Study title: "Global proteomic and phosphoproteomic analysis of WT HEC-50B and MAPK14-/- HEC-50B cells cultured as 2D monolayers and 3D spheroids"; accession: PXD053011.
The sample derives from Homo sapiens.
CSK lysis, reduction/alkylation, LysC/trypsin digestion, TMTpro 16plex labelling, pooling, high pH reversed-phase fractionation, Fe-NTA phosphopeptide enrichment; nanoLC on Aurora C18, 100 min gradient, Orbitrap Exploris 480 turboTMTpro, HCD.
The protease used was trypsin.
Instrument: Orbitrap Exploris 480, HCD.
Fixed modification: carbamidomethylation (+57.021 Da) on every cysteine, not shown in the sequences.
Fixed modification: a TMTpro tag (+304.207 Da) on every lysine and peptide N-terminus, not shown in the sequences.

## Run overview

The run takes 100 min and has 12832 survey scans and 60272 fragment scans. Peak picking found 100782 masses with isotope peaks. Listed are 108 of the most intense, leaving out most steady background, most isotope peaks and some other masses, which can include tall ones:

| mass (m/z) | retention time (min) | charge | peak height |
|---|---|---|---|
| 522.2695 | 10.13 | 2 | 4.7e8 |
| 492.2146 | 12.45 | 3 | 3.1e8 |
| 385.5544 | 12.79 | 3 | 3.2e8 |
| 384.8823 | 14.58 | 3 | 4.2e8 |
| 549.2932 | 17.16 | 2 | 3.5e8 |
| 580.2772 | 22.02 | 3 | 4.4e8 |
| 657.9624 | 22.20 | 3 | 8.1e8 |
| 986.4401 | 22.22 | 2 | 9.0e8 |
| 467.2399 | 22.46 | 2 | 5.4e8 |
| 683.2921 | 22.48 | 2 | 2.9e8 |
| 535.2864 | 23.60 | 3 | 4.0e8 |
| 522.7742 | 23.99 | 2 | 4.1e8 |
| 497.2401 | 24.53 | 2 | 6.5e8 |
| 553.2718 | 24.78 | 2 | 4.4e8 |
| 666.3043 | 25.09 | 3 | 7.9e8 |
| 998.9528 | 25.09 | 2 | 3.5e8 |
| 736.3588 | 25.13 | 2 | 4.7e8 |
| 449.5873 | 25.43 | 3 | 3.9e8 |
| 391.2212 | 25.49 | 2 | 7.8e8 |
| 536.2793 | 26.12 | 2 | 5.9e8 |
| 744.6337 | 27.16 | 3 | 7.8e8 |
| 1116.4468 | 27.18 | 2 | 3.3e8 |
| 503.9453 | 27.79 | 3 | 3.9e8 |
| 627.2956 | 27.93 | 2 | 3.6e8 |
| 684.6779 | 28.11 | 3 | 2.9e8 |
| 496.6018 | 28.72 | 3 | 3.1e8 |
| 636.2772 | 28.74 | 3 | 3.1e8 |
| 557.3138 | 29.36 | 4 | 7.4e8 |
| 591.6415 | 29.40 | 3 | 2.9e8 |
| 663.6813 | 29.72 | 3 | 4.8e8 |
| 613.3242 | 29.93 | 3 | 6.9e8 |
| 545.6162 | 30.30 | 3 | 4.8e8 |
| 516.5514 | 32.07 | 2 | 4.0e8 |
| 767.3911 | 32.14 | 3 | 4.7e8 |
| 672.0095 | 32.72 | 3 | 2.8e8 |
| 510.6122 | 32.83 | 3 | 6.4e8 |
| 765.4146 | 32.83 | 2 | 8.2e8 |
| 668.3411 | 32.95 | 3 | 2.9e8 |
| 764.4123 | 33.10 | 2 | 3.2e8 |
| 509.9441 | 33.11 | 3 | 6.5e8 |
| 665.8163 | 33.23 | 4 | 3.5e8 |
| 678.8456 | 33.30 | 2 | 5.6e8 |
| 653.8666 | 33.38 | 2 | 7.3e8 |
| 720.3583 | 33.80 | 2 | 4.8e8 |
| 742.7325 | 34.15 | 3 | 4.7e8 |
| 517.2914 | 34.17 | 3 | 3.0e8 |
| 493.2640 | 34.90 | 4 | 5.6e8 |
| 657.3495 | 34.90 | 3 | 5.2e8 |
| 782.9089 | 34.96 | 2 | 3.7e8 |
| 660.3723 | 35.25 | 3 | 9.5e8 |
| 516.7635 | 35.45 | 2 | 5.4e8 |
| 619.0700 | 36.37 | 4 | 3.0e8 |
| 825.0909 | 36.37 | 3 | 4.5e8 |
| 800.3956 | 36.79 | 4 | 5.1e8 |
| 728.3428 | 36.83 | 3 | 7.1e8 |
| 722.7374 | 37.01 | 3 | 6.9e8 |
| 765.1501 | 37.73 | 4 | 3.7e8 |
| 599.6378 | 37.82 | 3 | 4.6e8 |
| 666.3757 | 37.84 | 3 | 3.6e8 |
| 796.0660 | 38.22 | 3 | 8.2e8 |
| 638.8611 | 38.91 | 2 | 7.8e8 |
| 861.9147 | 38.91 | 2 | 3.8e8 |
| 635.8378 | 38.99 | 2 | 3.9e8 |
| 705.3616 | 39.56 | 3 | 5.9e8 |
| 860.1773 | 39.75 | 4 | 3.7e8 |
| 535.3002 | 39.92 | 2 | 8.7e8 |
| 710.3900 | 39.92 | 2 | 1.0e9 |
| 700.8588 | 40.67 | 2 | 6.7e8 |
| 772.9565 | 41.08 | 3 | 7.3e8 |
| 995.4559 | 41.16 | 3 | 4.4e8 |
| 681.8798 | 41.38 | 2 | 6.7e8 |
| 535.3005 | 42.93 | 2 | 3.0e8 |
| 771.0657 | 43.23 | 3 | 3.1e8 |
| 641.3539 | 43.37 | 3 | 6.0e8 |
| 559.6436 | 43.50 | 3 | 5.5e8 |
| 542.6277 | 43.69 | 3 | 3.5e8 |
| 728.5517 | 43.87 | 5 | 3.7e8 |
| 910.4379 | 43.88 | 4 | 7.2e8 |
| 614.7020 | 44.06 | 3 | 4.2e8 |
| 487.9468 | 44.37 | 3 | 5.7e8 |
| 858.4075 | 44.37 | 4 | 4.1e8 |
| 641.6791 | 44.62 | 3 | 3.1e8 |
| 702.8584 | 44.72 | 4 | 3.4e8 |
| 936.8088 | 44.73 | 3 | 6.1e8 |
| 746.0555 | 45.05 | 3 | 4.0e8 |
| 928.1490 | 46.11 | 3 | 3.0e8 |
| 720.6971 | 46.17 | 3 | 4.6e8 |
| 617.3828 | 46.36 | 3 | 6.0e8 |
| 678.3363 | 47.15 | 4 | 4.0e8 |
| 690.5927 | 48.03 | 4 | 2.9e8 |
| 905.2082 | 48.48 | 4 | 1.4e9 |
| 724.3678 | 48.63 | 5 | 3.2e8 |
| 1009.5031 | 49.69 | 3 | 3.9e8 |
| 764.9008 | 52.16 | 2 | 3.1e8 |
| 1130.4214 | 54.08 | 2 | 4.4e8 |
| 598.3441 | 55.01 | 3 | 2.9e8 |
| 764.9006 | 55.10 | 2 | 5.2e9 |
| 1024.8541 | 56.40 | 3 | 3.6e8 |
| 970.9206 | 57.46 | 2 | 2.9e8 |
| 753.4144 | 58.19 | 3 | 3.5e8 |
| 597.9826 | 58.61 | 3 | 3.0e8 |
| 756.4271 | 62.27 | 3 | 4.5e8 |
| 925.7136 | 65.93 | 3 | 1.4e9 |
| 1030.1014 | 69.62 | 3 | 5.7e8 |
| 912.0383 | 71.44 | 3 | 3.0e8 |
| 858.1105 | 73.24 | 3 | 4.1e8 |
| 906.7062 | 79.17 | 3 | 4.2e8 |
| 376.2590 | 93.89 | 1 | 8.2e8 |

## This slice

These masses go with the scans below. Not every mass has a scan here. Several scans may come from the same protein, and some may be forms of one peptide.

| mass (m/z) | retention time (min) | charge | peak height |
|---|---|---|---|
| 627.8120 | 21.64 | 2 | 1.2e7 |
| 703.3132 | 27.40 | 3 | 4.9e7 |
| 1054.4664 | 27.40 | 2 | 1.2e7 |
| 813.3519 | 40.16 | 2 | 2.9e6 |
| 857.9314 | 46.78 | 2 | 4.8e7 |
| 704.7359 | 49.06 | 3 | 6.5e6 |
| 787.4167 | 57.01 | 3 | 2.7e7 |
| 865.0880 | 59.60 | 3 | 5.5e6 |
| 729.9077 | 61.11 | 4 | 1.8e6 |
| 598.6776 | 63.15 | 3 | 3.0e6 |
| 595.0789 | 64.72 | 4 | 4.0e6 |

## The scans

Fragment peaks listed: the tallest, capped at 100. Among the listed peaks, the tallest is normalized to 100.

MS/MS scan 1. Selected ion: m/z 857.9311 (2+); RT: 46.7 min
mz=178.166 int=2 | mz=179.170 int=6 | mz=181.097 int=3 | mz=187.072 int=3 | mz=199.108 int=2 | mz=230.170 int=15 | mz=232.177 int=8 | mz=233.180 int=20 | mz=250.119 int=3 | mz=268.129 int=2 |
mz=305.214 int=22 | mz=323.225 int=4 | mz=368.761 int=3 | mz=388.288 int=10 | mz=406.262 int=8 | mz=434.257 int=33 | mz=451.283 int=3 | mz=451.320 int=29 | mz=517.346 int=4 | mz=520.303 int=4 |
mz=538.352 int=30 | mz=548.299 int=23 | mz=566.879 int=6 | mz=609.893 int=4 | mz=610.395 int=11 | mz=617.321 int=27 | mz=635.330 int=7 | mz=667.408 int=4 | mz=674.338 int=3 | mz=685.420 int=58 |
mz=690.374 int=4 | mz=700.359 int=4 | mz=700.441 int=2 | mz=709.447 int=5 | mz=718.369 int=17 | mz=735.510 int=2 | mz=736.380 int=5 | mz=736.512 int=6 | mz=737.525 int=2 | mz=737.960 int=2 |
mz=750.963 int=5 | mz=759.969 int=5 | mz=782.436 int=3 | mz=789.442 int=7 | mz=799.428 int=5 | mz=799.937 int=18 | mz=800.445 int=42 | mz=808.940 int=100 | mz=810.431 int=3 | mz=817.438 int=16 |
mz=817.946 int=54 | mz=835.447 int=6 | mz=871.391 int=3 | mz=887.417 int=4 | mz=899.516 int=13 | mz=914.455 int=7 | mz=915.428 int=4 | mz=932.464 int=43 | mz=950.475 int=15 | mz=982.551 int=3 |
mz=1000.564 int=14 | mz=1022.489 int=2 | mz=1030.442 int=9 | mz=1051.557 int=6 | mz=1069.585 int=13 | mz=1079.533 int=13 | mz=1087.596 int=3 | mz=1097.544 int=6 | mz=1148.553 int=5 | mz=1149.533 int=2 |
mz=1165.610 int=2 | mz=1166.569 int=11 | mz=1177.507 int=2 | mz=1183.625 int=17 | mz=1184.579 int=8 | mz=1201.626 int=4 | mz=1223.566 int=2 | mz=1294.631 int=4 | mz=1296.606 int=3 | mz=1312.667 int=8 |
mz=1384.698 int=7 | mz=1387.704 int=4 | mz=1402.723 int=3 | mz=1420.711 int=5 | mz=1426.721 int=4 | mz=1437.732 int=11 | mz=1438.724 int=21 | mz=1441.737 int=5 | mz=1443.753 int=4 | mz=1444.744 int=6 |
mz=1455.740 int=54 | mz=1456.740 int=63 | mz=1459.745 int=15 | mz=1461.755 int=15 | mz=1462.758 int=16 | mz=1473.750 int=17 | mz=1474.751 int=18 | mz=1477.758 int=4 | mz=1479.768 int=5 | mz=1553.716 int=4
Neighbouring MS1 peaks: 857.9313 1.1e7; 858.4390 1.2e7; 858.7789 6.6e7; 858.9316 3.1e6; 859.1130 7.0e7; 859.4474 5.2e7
Fragment ions:
mz,ion
451.320,y1
538.352,y2
685.420,y3
800.445,y4
899.516,y5
1000.564,y6
434.257,b1
548.299,b2
1030.442,b6
1177.507,b7
667.408,y3-H2O
782.436,y4-H2O
982.551,y6-H2O
1069.585,y7-H3PO4
1183.625,y8-H3PO4
617.321,b3-H3PO4
718.369,b4-H3PO4
817.438,b5-H3PO4
932.464,b6-H3PO4
1079.533,b7-H3PO4
1166.569,b8-H3PO4
406.262,a1
520.303,a2
808.940,precursor-H3PO4++
305.214,intact tag
Ranking:
1. ENS(+79.97)TVDFSK	55%
2. ENST(+79.97)VDFSK	45%
The peaks do not settle the modification site.
From: Sodium bicarbonate cotransporter 3 (SLC4A7, Q9Y6M7) (or a close relative)

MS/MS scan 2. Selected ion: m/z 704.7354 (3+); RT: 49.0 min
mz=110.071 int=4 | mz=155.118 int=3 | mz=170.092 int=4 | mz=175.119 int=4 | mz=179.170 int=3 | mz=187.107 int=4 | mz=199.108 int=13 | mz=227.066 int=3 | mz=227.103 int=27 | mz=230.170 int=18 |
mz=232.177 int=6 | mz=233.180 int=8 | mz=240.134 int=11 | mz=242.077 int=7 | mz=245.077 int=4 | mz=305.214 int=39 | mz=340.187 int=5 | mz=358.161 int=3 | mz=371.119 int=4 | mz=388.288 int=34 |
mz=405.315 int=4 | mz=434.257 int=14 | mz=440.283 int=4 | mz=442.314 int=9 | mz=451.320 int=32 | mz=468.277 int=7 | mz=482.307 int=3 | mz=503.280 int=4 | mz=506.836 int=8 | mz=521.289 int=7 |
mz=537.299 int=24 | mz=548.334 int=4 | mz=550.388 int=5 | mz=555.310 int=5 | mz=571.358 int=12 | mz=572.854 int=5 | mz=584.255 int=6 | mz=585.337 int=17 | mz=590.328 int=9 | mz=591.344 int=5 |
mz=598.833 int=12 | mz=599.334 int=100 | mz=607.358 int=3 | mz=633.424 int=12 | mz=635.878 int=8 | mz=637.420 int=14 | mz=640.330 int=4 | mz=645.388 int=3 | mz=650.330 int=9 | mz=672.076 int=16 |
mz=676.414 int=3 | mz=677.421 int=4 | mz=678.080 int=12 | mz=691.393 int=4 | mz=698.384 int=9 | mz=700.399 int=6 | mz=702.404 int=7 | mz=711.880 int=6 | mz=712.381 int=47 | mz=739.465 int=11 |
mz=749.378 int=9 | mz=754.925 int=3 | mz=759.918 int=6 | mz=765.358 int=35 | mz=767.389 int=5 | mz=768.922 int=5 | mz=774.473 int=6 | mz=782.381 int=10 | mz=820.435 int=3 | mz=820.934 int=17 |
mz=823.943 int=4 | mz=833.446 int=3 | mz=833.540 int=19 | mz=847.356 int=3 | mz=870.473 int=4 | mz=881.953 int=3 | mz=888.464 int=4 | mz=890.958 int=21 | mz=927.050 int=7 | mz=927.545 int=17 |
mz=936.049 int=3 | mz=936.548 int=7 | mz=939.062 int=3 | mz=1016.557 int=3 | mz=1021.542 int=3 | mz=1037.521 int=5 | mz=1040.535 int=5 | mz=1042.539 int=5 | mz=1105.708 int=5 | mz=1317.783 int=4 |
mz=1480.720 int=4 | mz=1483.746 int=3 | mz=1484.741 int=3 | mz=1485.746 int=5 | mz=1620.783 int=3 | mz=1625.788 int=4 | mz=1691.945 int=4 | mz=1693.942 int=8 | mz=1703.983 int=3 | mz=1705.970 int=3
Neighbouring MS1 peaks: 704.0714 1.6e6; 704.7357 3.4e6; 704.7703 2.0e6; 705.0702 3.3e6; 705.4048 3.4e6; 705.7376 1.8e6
Fragment ions:
mz,ion
451.320,y1
550.388,y2
637.420,y3
833.540,y5
633.424,y6++
739.465,y8++
468.277,b1
847.356,b4
640.330,b5++
537.299,b2-H3PO4
749.378,b4-H3PO4
591.344,b5-H3PO4++
440.283,a1
672.076,precursor-H3PO4+++
305.214,intact tag
Ranking:
1. YS(+79.97)PDKPVSVK	99%
From: Sodium bicarbonate cotransporter 3 (SLC4A7, Q9Y6M7)

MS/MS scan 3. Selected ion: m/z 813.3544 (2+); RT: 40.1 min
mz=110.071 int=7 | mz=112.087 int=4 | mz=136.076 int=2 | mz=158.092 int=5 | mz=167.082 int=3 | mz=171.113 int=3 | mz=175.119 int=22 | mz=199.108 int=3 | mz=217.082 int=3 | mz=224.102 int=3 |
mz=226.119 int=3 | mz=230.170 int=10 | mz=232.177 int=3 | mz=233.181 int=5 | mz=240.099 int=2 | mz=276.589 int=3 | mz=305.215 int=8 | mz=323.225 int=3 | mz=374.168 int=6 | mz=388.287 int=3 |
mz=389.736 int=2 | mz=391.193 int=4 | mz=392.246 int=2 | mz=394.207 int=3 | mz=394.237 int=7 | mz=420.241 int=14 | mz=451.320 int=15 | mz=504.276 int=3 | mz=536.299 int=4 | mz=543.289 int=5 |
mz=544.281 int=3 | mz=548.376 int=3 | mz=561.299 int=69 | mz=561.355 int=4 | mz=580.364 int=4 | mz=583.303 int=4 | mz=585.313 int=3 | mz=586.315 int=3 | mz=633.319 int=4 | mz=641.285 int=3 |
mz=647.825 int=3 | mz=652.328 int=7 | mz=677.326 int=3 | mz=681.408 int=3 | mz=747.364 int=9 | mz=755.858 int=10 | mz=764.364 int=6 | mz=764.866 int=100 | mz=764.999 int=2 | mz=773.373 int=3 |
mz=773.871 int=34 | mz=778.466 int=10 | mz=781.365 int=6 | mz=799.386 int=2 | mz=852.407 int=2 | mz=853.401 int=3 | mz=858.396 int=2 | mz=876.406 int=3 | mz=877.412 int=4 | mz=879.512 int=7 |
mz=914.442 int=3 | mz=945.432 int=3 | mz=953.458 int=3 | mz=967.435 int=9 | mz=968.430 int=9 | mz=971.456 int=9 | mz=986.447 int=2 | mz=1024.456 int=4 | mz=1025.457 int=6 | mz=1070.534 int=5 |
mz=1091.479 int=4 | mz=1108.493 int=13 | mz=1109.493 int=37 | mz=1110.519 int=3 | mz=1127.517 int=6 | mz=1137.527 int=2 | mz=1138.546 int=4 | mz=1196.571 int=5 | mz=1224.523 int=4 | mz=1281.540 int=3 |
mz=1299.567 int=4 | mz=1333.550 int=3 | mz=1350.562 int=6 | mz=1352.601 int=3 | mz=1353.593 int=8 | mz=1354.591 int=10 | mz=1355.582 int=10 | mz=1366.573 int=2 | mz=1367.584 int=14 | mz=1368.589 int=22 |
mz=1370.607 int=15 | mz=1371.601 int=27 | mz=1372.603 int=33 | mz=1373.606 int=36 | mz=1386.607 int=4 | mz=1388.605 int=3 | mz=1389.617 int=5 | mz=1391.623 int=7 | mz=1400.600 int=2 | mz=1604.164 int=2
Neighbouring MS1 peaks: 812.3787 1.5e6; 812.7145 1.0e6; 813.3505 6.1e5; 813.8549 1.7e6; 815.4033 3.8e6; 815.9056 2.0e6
Fragment ions:
mz,ion
175.119,y1
391.193,y3
504.276,y4
561.299,y5
747.364,y7
876.406,y8
420.241,b1
583.303,b2
158.092,y1-NH3
374.168,y3-NH3
543.289,y5-H2O
858.396,y8-H2O
945.432,y9-H3PO4
1108.493,y10-H3PO4
652.328,b3-H3PO4
781.365,b4-H3PO4
852.407,b5-H3PO4
967.435,b6-H3PO4
1024.456,b7-H3PO4
1137.527,b8-H3PO4
392.246,a1
764.364,precursor-H3PO4++
112.087,immonium R-NH3
136.076,immonium Y
305.215,intact tag
968.430,b6-H3PO4 isotope
Ranking:
1. DYS(+79.97)EADGLSER	99%
From: Band 4.1-like protein 1 (EPB41L1, Q9H4G0)

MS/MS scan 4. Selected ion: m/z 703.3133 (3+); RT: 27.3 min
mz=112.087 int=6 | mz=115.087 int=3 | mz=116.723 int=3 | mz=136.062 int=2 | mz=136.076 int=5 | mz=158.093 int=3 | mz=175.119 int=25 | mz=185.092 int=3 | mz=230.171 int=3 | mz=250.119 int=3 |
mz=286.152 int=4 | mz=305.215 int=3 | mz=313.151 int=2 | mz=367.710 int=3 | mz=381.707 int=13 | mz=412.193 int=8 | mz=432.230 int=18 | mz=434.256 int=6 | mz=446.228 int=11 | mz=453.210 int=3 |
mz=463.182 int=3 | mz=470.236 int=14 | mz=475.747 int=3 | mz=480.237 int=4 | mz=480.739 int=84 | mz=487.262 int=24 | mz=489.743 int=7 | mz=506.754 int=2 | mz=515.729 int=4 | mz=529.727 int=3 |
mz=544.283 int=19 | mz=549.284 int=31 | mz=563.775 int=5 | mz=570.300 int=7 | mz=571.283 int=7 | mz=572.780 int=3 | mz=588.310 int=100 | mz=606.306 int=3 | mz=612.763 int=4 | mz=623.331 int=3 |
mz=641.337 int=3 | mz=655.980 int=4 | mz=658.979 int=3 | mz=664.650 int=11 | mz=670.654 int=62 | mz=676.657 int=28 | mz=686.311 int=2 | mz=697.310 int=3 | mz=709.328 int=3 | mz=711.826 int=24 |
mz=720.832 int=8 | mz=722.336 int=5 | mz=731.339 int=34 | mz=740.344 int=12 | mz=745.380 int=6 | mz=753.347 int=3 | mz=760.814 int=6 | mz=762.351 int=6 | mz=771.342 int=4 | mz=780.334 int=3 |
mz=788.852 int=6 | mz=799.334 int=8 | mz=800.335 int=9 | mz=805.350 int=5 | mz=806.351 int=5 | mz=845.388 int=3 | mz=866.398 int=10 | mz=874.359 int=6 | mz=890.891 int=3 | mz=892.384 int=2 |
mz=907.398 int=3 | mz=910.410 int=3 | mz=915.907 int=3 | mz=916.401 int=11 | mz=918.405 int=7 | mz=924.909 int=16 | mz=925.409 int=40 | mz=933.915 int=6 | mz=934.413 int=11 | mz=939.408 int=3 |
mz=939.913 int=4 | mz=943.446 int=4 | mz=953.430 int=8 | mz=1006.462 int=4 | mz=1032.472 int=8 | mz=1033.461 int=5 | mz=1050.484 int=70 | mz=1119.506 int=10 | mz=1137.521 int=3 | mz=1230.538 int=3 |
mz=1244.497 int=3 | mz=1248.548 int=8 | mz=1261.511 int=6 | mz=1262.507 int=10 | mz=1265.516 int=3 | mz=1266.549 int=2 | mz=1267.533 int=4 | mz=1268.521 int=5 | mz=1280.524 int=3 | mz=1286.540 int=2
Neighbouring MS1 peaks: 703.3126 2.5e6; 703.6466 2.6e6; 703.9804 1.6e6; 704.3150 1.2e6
Fragment ions:
mz,ion
175.119,y1
487.262,y4
588.310,y5
866.398,y7
953.430,y8
1050.484,y9
780.334,y13++
434.256,b1
549.284,b2
606.306,b3
381.707,b4++
446.228,b5++
529.727,b6++
760.814,b10++
158.093,y1-NH3
286.152,y2-NH3
470.236,y4-NH3
570.300,y5-H2O
571.283,y5-NH3
686.311,y6-NH3
1032.472,y9-H2O
1033.461,y9-NH3
1119.506,y10-H3PO4
1248.548,y11-H3PO4
731.339,y13-H3PO4++
788.852,y14-H3PO4++
745.380,b4-NH3
480.739,b6-H3PO4++
572.780,b8-H3PO4++
612.763,b8-H2O++
711.826,b10-H3PO4++
762.351,b11-H3PO4++
670.654,precursor-H3PO4+++
697.310,precursor-H2O+++
185.092,int PS
313.151,int PSQ
463.182,int PSYD
112.087,immonium R-NH3
136.076,immonium Y
305.215,intact tag
Ranking:
1. EDGRES(+79.97)PSYDTPSQR	99%
From: Sodium bicarbonate cotransporter 3 (SLC4A7, Q9Y6M7)

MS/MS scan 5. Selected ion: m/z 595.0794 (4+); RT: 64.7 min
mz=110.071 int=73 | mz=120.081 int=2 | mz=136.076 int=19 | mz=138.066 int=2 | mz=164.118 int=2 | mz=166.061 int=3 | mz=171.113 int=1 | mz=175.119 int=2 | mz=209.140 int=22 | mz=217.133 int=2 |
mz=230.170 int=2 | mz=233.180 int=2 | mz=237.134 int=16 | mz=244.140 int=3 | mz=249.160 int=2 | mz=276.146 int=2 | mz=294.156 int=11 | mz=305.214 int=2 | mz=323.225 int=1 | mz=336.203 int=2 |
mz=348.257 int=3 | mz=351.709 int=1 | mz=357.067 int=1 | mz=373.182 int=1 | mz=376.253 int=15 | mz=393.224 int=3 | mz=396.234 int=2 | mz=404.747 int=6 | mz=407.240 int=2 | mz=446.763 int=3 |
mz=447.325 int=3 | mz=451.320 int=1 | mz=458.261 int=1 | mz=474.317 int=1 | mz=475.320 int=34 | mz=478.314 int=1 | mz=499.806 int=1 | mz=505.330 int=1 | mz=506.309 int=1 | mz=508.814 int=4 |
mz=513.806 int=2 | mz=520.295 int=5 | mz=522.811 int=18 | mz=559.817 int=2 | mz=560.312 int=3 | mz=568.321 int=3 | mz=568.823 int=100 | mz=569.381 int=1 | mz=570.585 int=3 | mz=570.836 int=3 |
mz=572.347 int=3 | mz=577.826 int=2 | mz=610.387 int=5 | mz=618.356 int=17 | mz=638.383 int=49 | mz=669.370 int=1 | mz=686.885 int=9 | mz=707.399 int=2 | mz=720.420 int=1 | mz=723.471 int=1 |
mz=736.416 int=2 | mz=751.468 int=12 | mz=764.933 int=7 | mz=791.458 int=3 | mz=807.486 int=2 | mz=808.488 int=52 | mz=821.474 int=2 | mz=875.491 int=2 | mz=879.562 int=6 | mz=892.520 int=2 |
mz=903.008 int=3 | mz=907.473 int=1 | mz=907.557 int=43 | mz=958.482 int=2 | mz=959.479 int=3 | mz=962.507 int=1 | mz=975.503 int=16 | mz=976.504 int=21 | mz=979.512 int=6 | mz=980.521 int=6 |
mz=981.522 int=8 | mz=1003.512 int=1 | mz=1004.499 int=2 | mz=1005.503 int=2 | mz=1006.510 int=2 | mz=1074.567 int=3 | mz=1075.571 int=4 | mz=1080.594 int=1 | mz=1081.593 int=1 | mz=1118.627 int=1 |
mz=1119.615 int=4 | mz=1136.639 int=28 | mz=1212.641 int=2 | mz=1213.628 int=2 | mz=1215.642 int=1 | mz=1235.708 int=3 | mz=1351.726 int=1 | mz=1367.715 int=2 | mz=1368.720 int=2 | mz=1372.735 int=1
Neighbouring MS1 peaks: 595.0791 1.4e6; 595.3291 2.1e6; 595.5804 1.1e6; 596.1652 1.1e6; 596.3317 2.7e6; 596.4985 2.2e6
Fragment ions:
mz,ion
175.119,y1
376.253,b1
475.320,b2
638.383,b3
751.468,b4
808.488,b5
907.557,b6
522.811,b7++
572.347,b8++
244.140,y2-H3PO4
373.182,y3-H3PO4
892.520,y5-H3PO4
446.763,y5-H3PO4++
520.295,y6-H3PO4++
1136.639,y7-H3PO4
568.823,y7-H3PO4++
1235.708,y8-H3PO4
618.356,y8-H3PO4++
686.885,y9-H3PO4++
736.416,y10-H3PO4++
764.933,y11-H3PO4++
821.474,y12-H3PO4++
903.008,y13-H3PO4++
513.806,b7-H2O++
348.257,a1
447.325,a2
610.387,a3
723.471,a4
879.562,a6
570.585,precursor-H3PO4++++
171.113,int IG
209.140,int VH-CO
237.134,int VH
294.156,int GVH
336.203,int VHV
393.224,int GVHV
407.240,int IGVH
110.071,immonium H
120.081,immonium F
136.076,immonium Y
305.214,intact tag
570.836,precursor-H3PO4++++ isotope
Ranking:
1. AVYIGVHVPFSKES(+79.97)R	80%
2. AVYIGVHVPFS(+79.97)KESR	15%
The peaks do not settle the modification site.
From: Sodium bicarbonate cotransporter 3 (SLC4A7, Q9Y6M7)

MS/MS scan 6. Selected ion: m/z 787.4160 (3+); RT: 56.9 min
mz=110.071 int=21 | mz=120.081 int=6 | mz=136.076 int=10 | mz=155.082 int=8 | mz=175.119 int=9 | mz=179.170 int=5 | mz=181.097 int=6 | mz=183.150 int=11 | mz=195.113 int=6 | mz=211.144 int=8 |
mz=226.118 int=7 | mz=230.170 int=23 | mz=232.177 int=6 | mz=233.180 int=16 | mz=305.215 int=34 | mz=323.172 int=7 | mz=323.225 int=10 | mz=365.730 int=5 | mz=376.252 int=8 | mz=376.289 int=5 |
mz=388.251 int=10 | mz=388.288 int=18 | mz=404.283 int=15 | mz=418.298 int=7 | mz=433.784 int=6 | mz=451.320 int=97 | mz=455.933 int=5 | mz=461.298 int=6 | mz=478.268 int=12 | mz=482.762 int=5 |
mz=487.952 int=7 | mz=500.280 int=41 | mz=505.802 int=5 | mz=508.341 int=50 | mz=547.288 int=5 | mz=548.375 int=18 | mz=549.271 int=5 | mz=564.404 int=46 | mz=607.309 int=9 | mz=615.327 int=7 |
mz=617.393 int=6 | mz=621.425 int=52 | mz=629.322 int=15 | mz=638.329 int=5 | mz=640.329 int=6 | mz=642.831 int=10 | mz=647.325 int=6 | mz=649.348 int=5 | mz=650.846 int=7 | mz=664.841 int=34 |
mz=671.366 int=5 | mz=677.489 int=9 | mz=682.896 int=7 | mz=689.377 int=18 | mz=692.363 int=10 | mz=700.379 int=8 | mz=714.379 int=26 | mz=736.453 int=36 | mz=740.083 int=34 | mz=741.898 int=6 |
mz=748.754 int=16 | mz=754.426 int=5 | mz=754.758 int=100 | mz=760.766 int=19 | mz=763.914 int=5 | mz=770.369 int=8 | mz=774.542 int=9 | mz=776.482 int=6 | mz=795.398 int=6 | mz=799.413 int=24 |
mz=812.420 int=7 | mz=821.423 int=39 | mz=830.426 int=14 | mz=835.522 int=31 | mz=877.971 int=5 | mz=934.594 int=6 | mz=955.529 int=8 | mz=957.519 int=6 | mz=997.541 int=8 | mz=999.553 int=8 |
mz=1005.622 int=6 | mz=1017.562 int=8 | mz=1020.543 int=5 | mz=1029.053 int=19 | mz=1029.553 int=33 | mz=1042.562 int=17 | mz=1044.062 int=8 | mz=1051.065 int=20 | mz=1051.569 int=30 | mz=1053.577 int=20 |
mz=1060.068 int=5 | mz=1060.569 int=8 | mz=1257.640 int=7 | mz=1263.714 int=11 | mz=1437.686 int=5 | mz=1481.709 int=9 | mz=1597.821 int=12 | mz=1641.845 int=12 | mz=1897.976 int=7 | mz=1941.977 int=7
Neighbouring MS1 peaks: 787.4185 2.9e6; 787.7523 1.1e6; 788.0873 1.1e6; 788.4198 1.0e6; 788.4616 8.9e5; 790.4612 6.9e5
Fragment ions:
mz,ion
451.320,y1
508.341,y2
621.425,y3
736.453,y4
835.522,y5
934.594,y6
1005.622,y7
1263.714,y9
404.283,b1
549.271,b7++
365.730,b4-H3PO4++
999.553,b7-H3PO4
500.280,b7-H3PO4++
1257.640,b9-H3PO4
629.322,b9-H3PO4++
664.841,b10-H3PO4++
714.379,b11-H3PO4++
763.914,b12-H3PO4++
1641.845,b13-H3PO4
821.423,b13-H3PO4++
877.971,b14-H3PO4++
376.289,a1
754.758,precursor-H3PO4+++
155.082,int GP
305.215,intact tag
Ranking:
1. VTS(+79.97)RGPDEEAVVDLGK	60%
2. VT(+79.97)SRGPDEEAVVDLGK	35%
The peaks do not settle the modification site.
From: a variant or close relative of Sodium bicarbonate cotransporter 3 (SLC4A7, Q9Y6M7)

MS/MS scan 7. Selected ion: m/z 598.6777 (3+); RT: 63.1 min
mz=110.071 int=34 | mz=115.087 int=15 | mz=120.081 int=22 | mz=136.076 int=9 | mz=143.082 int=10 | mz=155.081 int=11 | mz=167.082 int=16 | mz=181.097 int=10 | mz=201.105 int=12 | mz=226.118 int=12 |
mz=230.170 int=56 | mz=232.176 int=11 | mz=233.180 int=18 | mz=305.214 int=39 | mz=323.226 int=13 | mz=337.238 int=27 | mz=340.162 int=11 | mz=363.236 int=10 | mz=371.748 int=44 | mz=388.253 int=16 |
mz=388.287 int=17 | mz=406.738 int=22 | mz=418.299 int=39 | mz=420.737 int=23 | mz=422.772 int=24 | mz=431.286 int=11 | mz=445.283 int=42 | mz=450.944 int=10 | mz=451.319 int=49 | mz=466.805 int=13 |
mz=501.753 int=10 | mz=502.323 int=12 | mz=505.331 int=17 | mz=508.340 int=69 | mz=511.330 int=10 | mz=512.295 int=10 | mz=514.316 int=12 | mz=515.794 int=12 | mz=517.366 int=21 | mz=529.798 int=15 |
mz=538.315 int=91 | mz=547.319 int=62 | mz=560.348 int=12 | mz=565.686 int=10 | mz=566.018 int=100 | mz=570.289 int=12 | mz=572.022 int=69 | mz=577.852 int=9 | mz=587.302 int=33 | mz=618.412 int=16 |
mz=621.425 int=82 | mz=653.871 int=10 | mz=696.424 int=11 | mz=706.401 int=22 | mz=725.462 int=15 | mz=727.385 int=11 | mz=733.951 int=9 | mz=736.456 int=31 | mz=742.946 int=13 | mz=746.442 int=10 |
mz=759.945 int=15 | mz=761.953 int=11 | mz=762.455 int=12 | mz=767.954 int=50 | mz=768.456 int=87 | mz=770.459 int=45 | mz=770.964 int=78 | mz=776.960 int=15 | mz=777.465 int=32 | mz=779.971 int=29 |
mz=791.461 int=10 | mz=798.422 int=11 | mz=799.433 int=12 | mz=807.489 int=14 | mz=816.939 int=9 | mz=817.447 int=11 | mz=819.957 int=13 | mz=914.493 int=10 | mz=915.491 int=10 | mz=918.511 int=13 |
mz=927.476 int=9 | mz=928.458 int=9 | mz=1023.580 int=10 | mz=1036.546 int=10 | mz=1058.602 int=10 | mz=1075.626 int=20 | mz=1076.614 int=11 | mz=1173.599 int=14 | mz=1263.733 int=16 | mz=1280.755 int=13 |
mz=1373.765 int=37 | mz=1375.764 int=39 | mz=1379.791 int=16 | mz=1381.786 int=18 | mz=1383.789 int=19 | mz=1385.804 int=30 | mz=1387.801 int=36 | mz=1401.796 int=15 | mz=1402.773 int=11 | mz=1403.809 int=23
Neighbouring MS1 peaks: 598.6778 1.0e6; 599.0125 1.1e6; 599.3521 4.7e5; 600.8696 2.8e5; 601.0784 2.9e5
Fragment ions:
mz,ion
451.319,y1
508.340,y2
621.425,y3
736.456,y4
807.489,y5
418.299,b1
517.366,b2
337.238,b3++
420.737,b4++
1173.599,b7
587.302,b7++
1023.580,y7-H3PO4
512.295,y7-H3PO4++
371.748,b4-H3PO4++
445.283,b5-H3PO4++
1075.626,b7-H3PO4
538.315,b7-H3PO4++
566.018,precursor-H3PO4+++
120.081,immonium F
305.214,intact tag
Ranking:
1. LVRS(+79.97)FADIGK	70%
2. IVRS(+79.97)FADIGK	25%
Mass alone cannot separate the I and L versions.
From: Sodium bicarbonate cotransporter 3 (SLC4A7, Q9Y6M7) (or a close relative)

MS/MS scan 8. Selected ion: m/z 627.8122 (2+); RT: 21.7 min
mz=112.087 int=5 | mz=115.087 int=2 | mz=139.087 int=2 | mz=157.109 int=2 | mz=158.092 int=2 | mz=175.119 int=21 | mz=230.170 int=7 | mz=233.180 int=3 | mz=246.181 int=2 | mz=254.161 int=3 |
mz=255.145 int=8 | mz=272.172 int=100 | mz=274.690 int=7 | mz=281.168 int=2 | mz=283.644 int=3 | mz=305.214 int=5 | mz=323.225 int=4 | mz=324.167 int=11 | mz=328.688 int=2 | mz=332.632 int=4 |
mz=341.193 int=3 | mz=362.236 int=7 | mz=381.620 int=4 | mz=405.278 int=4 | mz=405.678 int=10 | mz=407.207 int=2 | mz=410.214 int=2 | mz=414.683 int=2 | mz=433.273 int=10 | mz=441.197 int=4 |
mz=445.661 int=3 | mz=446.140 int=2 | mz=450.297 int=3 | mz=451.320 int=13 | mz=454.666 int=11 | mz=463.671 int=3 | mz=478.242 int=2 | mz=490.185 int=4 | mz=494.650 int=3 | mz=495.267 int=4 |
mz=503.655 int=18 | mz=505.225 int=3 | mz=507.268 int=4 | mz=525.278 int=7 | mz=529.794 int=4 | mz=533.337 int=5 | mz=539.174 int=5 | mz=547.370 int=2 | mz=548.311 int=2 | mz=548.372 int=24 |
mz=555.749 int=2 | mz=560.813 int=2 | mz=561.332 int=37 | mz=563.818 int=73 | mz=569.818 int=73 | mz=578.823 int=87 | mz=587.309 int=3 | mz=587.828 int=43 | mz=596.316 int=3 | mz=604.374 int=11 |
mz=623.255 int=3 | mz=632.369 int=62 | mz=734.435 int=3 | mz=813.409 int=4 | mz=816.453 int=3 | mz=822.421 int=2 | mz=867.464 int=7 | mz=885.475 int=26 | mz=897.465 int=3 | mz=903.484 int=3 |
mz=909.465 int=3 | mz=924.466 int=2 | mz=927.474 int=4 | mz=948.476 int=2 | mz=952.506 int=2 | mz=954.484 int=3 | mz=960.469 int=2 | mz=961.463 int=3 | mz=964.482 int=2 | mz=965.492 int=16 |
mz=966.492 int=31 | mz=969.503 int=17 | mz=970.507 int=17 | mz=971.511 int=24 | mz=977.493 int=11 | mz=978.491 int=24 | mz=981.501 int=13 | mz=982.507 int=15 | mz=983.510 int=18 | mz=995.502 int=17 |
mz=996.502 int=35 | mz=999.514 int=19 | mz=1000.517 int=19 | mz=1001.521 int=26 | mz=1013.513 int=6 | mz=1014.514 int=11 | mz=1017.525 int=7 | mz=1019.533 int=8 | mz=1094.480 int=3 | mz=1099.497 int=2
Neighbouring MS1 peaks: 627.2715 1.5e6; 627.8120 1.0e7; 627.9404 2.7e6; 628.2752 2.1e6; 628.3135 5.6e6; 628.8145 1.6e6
Fragment ions:
mz,ion
175.119,y1
272.172,y2
623.255,y5
362.236,b1
433.273,b2
561.332,b3
632.369,b4
816.453,b6
157.109,y1-H2O
158.092,y1-NH3
254.161,y2-H2O
255.145,y2-NH3
341.193,y3-H3PO4
525.278,y5-H3PO4
596.316,y6-H3PO4
885.475,b7-H3PO4
405.278,a2
533.337,a3
604.374,a4
578.823,precursor-H3PO4++
112.087,immonium R-NH3
305.214,intact tag
Ranking:
1. GAQAPSS(+79.97)PR	99%
From: Alpha-taxilin (TXLNA, P40222)

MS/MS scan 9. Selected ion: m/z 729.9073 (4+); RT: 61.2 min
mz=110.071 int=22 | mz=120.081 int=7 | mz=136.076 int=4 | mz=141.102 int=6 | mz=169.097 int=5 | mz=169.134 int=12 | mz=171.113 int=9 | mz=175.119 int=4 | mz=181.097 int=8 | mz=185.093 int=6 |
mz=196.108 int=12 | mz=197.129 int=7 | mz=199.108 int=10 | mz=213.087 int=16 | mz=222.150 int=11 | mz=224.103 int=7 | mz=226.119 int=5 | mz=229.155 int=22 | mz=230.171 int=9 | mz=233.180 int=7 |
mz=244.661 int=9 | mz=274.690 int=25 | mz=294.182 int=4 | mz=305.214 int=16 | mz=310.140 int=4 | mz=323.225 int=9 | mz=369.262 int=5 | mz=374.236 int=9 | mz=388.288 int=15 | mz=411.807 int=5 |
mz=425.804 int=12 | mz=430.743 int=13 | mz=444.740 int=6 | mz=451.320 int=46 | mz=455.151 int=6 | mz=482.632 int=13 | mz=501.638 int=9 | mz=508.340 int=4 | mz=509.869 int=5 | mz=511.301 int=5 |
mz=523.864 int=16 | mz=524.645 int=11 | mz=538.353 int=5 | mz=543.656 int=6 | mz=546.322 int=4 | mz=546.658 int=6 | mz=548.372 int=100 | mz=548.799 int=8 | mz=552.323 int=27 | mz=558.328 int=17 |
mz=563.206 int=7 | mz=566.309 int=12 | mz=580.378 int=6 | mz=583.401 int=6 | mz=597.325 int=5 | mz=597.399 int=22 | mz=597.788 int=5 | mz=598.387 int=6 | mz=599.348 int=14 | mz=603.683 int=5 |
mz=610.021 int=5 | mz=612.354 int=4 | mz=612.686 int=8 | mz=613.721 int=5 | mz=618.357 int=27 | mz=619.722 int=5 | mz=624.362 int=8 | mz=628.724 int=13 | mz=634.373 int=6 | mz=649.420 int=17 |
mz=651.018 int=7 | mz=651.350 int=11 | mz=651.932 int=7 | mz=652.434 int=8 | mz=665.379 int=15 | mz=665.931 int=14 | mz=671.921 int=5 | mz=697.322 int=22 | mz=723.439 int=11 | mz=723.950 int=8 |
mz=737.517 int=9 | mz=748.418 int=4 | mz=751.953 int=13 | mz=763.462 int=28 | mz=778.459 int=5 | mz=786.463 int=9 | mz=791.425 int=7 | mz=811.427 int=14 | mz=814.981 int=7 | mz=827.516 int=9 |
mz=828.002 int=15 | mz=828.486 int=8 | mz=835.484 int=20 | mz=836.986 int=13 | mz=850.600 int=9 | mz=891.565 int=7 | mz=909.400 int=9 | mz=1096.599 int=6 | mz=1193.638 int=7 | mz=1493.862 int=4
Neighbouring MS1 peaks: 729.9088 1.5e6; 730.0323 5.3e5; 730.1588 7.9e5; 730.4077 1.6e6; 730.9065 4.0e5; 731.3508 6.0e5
Fragment ions:
mz,ion
451.320,y1
548.372,y2
274.690,y2++
649.420,y3
778.459,y4
835.484,y5
624.362,y9++
737.517,b1
369.262,b1++
850.600,b2
425.804,b2++
523.864,b4++
597.399,b5++
665.931,b6++
723.439,b7++
482.632,b7+++
751.953,b8++
501.638,b8+++
786.463,b9-H3PO4++
836.986,b10-H3PO4++
110.071,immonium H
120.081,immonium F
305.214,intact tag
Ranking:
1. KIPVFHN(+0.98)GS(+79.97)TPTLGETPK	90%
From: Sodium bicarbonate cotransporter 3 (SLC4A7, Q9Y6M7)

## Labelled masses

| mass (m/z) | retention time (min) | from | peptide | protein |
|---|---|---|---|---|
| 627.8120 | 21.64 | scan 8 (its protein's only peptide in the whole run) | GAQAPSS(+79.97)PR | TXLNA (rests on one peptide) |
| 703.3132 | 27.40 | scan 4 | EDGRES(+79.97)PSYDTPSQR | SLC4A7 |
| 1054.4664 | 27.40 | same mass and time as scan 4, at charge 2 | EDGRES(+79.97)PSYDTPSQR | SLC4A7 |
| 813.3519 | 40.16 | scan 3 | DYS(+79.97)EADGLSER | EPB41L1 |
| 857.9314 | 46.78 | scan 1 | ENS(+79.97)TVDFSK (site uncertain) | SLC4A7 (or a close relative) |
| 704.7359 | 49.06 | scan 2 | YS(+79.97)PDKPVSVK | SLC4A7 |
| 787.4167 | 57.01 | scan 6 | VTS(+79.97)RGPDEEAVVDLGK (site uncertain) | a variant or close relative of SLC4A7 |
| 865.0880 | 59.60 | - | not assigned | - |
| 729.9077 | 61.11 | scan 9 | KIPVFHN(+0.98)GS(+79.97)TPTLGETPK | SLC4A7 |
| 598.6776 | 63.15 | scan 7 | LVRS(+79.97)FADIGK (I or L uncertain) | SLC4A7 (or a close relative) |
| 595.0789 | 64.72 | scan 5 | AVYIGVHVPFSKES(+79.97)R (site uncertain) | SLC4A7 |

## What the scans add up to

- Scans 1, 2, 4, 5, 6, 7 and 9: 7 peptides of Sodium bicarbonate cotransporter 3 (SLC4A7, Q9Y6M7) or of its close relatives.